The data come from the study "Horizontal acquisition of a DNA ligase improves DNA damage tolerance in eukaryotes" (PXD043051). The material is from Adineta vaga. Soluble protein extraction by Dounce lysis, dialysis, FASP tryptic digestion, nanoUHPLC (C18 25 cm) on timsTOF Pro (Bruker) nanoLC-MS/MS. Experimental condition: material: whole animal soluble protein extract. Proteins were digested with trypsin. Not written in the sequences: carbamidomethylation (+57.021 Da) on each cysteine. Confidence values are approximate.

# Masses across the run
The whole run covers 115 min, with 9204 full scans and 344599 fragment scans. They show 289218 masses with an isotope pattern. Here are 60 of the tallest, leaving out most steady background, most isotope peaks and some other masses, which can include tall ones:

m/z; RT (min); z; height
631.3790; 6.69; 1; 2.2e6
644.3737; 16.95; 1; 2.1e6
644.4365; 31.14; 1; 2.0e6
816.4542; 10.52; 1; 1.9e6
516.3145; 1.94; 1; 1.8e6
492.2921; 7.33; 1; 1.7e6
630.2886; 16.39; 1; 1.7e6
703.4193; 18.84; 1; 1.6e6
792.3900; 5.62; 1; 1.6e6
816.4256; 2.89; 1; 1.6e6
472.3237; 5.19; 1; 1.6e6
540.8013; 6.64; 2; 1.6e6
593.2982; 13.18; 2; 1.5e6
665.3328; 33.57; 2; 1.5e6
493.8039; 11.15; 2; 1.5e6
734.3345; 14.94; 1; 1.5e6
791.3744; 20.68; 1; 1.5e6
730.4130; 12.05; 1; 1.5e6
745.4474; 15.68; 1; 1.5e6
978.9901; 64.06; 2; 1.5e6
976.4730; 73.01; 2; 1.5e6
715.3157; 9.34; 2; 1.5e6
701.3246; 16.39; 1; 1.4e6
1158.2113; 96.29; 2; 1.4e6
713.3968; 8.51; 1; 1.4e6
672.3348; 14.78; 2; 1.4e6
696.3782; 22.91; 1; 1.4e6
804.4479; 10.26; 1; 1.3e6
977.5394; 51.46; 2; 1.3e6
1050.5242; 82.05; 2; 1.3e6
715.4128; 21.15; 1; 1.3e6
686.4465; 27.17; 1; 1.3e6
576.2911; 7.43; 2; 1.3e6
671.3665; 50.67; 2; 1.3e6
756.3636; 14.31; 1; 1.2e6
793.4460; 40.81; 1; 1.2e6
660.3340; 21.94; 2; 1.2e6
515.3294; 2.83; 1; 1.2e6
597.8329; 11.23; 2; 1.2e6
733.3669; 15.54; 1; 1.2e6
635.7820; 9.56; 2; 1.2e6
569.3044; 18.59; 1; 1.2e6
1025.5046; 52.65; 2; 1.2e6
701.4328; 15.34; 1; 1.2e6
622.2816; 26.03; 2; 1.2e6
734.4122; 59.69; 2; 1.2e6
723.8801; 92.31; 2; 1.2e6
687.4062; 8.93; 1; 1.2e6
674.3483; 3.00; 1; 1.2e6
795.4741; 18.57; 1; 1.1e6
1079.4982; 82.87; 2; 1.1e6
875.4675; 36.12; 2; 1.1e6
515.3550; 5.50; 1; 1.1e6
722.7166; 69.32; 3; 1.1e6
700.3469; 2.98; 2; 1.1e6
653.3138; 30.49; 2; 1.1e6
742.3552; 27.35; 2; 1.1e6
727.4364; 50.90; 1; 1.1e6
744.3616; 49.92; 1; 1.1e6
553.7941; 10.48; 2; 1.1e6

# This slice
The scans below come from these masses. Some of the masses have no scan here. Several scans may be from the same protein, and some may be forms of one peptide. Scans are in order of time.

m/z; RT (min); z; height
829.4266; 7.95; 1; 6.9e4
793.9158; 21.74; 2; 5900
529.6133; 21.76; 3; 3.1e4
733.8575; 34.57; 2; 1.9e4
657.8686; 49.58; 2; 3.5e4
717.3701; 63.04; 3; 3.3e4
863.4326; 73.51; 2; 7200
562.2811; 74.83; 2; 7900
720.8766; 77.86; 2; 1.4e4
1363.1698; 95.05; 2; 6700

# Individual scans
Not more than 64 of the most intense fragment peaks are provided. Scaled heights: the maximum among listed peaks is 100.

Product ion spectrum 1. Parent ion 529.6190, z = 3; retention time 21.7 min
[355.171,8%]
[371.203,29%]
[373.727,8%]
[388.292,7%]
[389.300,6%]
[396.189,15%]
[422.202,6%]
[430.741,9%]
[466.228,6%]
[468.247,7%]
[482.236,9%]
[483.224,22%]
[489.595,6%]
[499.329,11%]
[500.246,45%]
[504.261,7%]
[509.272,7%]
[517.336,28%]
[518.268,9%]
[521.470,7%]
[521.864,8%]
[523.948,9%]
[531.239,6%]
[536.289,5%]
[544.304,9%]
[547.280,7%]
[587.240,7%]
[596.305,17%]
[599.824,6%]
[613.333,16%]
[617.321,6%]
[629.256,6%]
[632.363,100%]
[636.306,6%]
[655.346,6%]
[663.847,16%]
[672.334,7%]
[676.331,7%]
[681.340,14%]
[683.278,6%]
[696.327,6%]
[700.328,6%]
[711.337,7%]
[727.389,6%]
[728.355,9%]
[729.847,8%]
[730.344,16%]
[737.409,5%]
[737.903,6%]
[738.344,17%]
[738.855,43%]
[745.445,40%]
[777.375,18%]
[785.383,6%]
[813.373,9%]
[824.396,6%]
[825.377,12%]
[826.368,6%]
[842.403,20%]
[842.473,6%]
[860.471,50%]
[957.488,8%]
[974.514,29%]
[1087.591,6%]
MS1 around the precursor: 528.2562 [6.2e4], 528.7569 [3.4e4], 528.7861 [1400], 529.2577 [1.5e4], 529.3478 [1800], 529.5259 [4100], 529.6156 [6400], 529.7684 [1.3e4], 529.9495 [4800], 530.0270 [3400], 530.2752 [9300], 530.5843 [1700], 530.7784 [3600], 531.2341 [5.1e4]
Sequence: unknown

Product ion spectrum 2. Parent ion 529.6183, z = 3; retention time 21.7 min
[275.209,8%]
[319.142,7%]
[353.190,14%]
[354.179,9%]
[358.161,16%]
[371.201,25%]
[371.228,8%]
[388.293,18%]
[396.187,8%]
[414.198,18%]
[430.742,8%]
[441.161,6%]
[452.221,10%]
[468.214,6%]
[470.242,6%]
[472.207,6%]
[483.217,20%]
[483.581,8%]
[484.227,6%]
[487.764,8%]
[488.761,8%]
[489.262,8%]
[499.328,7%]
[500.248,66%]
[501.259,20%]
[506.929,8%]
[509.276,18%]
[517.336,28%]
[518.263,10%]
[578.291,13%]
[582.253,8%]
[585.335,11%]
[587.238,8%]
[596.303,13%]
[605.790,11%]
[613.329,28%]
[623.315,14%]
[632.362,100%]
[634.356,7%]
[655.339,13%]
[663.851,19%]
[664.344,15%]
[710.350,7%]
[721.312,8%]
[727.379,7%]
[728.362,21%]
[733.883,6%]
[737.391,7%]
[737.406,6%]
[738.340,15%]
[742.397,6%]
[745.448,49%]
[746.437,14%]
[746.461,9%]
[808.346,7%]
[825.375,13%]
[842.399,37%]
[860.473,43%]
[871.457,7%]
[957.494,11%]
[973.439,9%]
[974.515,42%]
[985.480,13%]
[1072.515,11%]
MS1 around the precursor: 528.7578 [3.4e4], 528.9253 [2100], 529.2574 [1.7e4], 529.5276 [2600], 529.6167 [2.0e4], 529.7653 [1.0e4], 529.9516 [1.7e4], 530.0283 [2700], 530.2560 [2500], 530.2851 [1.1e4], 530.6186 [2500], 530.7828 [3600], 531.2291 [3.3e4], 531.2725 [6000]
Sequence: unassigned

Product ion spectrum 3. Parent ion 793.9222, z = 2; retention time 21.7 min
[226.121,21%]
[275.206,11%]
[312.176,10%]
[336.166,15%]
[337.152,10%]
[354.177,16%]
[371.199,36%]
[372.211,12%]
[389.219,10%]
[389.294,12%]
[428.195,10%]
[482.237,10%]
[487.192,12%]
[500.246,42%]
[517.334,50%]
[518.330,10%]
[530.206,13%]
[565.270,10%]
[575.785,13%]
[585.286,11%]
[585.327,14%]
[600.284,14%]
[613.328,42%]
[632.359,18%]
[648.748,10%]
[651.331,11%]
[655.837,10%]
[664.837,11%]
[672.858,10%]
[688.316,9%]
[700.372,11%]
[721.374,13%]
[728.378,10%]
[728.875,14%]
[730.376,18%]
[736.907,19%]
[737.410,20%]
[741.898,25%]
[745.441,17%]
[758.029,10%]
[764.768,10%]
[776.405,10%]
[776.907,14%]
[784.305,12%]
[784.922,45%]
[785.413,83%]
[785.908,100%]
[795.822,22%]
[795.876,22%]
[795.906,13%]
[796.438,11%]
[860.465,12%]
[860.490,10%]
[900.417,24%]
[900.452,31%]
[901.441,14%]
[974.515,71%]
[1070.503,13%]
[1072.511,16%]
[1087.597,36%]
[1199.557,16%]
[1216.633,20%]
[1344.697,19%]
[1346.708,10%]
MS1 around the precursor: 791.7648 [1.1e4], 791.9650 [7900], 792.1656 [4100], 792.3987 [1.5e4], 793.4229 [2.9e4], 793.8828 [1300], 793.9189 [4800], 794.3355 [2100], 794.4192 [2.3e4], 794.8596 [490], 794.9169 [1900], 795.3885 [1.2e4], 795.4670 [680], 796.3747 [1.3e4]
Sequence: no peptide assigned

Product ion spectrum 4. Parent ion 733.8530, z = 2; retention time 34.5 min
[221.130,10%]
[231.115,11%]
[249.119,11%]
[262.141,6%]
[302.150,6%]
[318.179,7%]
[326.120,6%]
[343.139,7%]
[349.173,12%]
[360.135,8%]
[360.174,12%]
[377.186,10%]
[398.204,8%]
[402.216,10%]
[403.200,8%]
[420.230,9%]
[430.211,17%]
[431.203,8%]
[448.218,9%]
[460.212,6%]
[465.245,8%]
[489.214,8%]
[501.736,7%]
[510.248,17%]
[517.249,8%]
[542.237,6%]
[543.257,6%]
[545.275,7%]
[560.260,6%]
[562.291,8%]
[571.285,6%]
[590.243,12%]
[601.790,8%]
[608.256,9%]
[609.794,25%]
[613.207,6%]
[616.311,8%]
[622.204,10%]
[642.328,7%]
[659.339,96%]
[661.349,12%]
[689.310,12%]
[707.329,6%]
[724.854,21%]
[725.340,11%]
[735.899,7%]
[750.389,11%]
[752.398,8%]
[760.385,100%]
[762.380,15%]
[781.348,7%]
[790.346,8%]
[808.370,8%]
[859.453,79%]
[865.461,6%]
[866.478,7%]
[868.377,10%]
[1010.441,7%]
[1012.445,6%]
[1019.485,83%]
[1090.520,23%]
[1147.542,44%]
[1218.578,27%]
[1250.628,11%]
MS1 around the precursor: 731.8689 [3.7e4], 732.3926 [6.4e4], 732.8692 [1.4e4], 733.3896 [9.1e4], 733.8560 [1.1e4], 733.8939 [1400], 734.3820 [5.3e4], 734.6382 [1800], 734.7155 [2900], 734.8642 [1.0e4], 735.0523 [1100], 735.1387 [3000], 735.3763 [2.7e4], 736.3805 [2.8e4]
Sequence: FTAGACVTPNVSDK
Probability: 99%
Fragment ions: 221.130 [a2] | 231.115 [b2-H2O] | 249.119 [b2] | 262.141 [y2] | 302.150 [b3-H2O] | 349.173 [y3] | 360.135 [internal-AGAC] | 377.186 [b4] | 398.204 [internal-PNVS] | 430.211 [b5-H2O] | 448.218 [b5] | 501.736 [y9-NH3++] | 510.248 [y9++] | 562.291 [y5] | 590.243 [b6-H2O] | 608.256 [b6] | 609.794 [y12++] | 659.339 [y6] | 689.310 [b7-H2O] | 707.329 [b7] | 724.854 [parent-H2O++] | 725.340 [parent-NH3++] | 760.385 [y7] | 790.346 [b8-H2O] | 808.370 [b8] | 859.453 [y8] | 1019.485 [y9] | 1090.520 [y10] | 1147.542 [y11] | 1218.578 [y12]

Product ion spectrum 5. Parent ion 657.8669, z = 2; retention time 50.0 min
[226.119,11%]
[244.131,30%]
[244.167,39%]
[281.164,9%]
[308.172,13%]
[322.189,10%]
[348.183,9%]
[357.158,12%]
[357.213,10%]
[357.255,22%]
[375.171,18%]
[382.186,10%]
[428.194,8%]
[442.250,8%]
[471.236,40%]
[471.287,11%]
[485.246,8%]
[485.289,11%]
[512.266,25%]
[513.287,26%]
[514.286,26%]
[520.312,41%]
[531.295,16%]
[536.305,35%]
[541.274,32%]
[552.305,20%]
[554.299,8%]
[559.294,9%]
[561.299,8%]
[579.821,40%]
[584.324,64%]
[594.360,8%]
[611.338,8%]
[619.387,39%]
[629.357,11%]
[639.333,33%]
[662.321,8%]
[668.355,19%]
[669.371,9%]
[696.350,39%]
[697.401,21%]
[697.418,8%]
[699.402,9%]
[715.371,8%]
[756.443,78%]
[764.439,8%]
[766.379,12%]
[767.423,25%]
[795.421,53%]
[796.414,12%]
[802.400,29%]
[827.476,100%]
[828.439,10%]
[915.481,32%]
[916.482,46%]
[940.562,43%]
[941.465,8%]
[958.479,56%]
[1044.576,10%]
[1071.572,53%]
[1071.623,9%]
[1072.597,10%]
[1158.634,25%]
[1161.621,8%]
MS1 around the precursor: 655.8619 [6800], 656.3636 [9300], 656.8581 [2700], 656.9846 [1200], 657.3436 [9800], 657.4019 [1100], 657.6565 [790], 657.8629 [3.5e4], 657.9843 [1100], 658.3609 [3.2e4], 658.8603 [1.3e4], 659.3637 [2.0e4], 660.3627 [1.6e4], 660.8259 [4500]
Sequence: GVSMLAHVYIPK
Probability: 99%
Fragment ions: 226.119 [b3-H2O] | 244.131 [b3] | 244.167 [y2] | 308.172 [internal-AHV] | 322.189 [internal-LAH] | 357.158 [b4-H2O] | 357.255 [y3] | 375.171 [b4] | 471.236 [internal-AHVY] | 513.287 [internal-HVYI] | 520.312 [y4] | 531.295 [a6] | 536.305 [y9++] | 541.274 [b6-H2O] | 559.294 [b6] | 579.821 [y10++] | 619.387 [y5] | 629.357 [y11++] | 668.355 [a7] | 696.350 [b7] | 756.443 [y6] | 767.423 [a8] | 795.421 [b8] | 827.476 [y7] | 940.562 [y8] | 958.479 [b9] | 1071.572 [b10] | 1158.634 [y10]

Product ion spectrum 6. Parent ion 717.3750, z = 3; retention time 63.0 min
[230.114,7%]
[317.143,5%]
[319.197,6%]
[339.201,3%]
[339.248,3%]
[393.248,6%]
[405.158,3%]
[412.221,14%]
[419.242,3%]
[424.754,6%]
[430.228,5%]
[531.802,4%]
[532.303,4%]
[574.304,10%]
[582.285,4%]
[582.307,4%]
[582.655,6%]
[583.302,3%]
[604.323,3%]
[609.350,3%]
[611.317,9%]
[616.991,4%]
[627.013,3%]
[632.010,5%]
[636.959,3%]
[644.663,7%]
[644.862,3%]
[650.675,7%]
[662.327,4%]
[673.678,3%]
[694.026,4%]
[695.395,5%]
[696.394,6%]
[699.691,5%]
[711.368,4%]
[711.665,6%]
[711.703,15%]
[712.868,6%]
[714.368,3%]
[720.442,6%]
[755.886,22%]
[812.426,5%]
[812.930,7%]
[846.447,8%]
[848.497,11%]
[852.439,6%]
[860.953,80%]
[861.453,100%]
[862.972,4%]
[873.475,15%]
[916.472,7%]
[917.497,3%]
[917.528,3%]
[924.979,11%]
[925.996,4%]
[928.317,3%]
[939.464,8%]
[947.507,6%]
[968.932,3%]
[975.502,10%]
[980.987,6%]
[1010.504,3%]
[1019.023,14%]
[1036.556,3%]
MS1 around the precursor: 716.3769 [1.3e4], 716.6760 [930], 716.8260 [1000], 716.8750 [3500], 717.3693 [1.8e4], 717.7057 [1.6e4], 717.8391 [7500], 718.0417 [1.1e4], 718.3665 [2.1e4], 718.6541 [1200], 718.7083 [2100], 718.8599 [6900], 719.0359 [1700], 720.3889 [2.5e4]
Sequence: no confident match

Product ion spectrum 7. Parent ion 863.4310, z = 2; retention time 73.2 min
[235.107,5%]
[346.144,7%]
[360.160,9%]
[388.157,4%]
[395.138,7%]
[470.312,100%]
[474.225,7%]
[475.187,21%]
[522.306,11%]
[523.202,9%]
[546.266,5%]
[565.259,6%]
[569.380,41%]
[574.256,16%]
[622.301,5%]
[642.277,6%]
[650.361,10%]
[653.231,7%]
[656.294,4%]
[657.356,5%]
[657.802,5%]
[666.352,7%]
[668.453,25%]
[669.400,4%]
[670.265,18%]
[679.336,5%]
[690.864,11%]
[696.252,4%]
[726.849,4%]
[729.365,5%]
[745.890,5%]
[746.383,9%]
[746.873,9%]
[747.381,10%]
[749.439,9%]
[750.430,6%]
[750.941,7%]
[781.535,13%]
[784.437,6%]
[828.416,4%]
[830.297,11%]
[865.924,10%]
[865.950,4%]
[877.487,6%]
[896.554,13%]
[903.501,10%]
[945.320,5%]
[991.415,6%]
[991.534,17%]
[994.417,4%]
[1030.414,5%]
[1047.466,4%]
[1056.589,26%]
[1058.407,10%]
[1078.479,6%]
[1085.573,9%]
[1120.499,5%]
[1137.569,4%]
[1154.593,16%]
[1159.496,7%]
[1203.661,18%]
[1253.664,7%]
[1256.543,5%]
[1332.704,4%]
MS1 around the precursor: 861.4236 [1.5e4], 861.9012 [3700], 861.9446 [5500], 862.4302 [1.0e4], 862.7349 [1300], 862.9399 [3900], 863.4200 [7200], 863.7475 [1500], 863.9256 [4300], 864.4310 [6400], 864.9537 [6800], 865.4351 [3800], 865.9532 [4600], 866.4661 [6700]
Sequence: AYCEFCNLVVPVVR
Probability: 90%
Fragment ions: 235.107 [b2] | 395.138 [b3] | 470.312 [y4] | 569.380 [y5] | 653.231 [b5-H2O] | 657.356 [y11-H2O++] | 666.352 [y11++] | 668.453 [y6] | 746.383 [y12++] | 781.535 [y7] | 945.320 [b7] | 1030.414 [a8] | 1058.407 [b8] | 1256.543 [b10]

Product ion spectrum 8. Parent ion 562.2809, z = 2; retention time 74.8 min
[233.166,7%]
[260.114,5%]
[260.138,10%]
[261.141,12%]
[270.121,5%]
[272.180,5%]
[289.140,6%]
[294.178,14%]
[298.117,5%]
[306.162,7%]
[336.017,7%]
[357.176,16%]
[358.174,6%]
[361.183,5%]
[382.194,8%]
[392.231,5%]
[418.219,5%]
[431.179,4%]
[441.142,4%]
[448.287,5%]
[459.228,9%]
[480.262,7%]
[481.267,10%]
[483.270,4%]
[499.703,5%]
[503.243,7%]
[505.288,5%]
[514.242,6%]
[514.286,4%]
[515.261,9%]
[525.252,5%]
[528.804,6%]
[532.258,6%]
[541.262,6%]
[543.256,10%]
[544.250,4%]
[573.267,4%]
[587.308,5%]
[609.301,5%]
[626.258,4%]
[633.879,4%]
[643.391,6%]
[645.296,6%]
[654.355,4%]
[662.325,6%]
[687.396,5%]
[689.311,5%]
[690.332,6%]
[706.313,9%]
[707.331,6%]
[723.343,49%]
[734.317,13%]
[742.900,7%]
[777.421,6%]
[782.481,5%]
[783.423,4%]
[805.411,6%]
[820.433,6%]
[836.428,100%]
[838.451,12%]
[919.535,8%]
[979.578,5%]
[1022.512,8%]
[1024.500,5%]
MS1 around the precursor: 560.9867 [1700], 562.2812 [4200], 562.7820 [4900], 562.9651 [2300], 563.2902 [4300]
Sequence: TWLNEWFK
Probability: 98%
Fragment ions: 260.138 [a2] | 270.121 [b2-H2O] | 294.178 [y2] | 357.176 [internal-LNE] | 480.262 [y3] | 503.243 [y7-NH3++] | 515.261 [b4] | 543.256 [internal-WLNE] | 609.301 [y4] | 706.313 [y5-NH3] | 723.343 [y5] | 836.428 [y6] | 1022.512 [y7]

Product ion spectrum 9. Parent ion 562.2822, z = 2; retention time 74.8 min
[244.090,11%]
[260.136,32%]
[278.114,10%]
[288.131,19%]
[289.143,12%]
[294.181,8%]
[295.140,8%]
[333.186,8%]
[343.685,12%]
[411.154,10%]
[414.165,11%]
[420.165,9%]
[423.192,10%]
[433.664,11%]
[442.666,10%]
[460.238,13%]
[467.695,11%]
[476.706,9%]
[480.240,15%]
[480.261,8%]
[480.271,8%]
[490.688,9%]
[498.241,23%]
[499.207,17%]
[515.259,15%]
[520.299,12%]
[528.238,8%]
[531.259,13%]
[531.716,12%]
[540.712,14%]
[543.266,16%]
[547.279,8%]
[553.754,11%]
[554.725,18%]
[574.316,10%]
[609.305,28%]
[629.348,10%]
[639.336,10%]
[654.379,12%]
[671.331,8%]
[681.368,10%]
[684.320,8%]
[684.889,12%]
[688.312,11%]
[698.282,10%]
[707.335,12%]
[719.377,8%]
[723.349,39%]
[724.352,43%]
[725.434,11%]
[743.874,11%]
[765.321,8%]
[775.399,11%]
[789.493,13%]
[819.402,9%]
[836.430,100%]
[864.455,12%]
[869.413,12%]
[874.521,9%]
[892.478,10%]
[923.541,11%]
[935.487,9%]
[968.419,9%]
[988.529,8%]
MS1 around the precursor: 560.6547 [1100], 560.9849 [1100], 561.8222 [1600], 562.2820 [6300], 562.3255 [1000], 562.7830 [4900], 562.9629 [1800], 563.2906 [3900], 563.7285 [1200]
The same precursor as scan 8 and at about the same time. Recurring here: that scan's b4, y2, y3, y4, y5 and y6.
Sequence: TWLNEWFK
Probability: 90%
Fragment ions: 260.136 [a2] | 288.131 [b2] | 294.181 [y2] | 480.261 [y3] | 498.241 [b4-NH3] | 515.259 [b4] | 609.305 [y4] | 723.349 [y5] | 819.402 [y6-NH3] | 836.430 [y6]

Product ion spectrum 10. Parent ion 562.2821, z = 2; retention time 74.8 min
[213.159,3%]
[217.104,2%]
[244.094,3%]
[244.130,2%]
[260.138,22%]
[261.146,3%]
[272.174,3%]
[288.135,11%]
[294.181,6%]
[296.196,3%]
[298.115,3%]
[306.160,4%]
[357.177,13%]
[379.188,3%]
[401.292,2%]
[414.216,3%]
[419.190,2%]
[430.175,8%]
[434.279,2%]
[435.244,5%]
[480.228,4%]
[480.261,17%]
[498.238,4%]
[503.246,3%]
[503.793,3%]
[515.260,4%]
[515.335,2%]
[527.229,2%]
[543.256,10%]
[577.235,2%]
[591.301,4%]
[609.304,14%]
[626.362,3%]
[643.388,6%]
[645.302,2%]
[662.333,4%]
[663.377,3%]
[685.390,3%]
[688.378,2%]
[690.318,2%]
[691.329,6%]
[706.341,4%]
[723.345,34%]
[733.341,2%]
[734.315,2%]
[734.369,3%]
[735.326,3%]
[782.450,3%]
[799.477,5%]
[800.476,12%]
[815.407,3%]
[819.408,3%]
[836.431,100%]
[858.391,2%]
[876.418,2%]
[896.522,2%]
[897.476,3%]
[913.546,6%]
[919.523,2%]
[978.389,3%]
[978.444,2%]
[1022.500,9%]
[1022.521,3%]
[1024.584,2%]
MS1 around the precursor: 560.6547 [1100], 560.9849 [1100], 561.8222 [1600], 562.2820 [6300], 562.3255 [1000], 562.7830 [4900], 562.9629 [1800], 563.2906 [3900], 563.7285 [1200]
The same precursor as scan 9 and at about the same time. Shared peaks include that scan's b2, b4, y2, y3, y4, y5 and y6.
Sequence: TWLNEWFK
Probability: 98%
Fragment ions: 244.094 [internal-NE] | 260.138 [a2] | 288.135 [b2] | 294.181 [y2] | 357.177 [internal-LNE] | 414.216 [internal-WLN] | 430.175 [internal-NEW] | 480.261 [y3] | 498.238 [b4-NH3] | 503.246 [y7-NH3++] | 515.260 [b4] | 543.256 [internal-WLNE] | 609.304 [y4] | 723.345 [y5] | 819.408 [y6-NH3] | 836.431 [y6]

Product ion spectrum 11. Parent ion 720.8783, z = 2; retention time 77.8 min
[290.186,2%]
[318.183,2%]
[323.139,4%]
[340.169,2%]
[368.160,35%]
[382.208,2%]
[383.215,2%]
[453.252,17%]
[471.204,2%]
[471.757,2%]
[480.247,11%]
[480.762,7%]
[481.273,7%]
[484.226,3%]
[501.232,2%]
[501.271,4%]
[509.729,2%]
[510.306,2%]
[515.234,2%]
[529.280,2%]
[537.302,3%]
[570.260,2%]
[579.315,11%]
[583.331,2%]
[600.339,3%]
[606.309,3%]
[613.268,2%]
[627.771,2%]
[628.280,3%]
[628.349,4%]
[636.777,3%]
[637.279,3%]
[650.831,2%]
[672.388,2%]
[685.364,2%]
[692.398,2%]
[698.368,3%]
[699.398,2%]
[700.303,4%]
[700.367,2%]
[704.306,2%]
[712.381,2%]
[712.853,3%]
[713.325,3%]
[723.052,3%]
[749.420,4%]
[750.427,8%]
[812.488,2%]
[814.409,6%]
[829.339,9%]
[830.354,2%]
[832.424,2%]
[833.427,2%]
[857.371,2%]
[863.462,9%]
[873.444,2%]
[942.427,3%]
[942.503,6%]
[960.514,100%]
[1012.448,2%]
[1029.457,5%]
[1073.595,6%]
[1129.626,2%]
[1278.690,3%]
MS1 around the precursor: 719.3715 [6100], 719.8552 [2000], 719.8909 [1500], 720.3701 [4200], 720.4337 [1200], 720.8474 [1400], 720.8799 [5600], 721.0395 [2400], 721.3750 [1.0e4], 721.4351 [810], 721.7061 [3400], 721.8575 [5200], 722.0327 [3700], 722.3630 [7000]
Sequence: YGFIPNGLVFGEK
Probability: 99%
Fragment ions: 318.183 [internal-GFI] | 340.169 [a3] | 368.160 [b3] | 382.208 [internal-IPNG] | 471.757 [y9-H2O++] | 480.247 [y4] | 480.762 [y9++] | 481.273 [internal-PNGLV] | 537.302 [y10++] | 579.315 [y5] | 628.349 [internal-PNGLVF] | 692.398 [y6] | 749.420 [y7] | 863.462 [y8] | 942.503 [y9-H2O] | 960.514 [y9] | 1073.595 [y10]

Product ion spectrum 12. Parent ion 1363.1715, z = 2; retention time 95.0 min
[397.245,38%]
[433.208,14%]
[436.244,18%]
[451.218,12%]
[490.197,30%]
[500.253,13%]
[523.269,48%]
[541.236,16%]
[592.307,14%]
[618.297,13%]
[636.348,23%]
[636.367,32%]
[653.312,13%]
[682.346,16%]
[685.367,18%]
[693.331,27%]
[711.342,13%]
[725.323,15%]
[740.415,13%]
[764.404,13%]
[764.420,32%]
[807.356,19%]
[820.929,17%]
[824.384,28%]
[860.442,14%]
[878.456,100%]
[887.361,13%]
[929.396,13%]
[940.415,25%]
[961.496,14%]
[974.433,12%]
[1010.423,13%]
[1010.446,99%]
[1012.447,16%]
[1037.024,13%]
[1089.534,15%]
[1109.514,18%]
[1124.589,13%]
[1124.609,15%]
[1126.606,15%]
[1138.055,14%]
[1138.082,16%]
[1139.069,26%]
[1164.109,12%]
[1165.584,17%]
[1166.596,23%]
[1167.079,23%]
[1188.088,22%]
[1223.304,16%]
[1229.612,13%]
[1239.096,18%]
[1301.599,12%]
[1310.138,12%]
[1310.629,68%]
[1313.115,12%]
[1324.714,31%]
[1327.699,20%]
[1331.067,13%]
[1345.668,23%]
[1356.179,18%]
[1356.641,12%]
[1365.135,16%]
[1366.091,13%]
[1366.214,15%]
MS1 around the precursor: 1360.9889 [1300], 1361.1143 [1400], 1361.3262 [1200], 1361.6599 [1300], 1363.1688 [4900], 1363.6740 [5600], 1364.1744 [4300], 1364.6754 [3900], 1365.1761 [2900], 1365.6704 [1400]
Sequence: YSTVTTGNDAPFFSIFVNQLSTSTK
Probability: 40%
Fragment ions: 433.208 [b4-H2O] | 436.244 [y4] | 451.218 [b4] | 523.269 [y5] | 636.348 [y6] | 653.312 [b6] | 764.420 [y7] | 807.356 [b8-NH3] | 824.384 [b8] | 860.442 [y8-H2O] | 878.456 [y8] | 1010.446 [b10] | 1037.024 [y19++] | 1124.589 [y10] | 1138.055 [y21++] | 1229.612 [y23-NH3++] | 1324.714 [y12]

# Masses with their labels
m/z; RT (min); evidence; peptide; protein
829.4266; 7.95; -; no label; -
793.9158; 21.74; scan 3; no label; -
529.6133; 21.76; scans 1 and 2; no label; -
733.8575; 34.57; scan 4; FTAGACVTPNVSDK; Uncharacterized protein (A0A815MHR4)
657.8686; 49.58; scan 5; GVSMLAHVYIPK; Uncharacterized protein (A0A815MHR4)
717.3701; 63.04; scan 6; no label; -
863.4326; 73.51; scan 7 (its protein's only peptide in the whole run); AYCEFCNLVVPVVR; Saposin B-type domain-containing protein (A0A815PK12) (rests on one peptide)
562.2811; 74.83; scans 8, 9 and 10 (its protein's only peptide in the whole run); TWLNEWFK; Elongation of very long chain fatty acids protein (A0A815BQJ9) (rests on one peptide)
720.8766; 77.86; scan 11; YGFIPNGLVFGEK; Uncharacterized protein (A0A815MHR4)
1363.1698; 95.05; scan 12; YSTVTTGNDAPFFSIFVNQLSTSTK (only a guess); -

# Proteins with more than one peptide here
- Scans 4, 5 and 11: 3 peptides of Uncharacterized protein (EDS130_LOCUS37669, A0A815MHR4, Adineta ricciae). These scans cover residues 623-635, 724-735 and 772-785 of its 866 residues.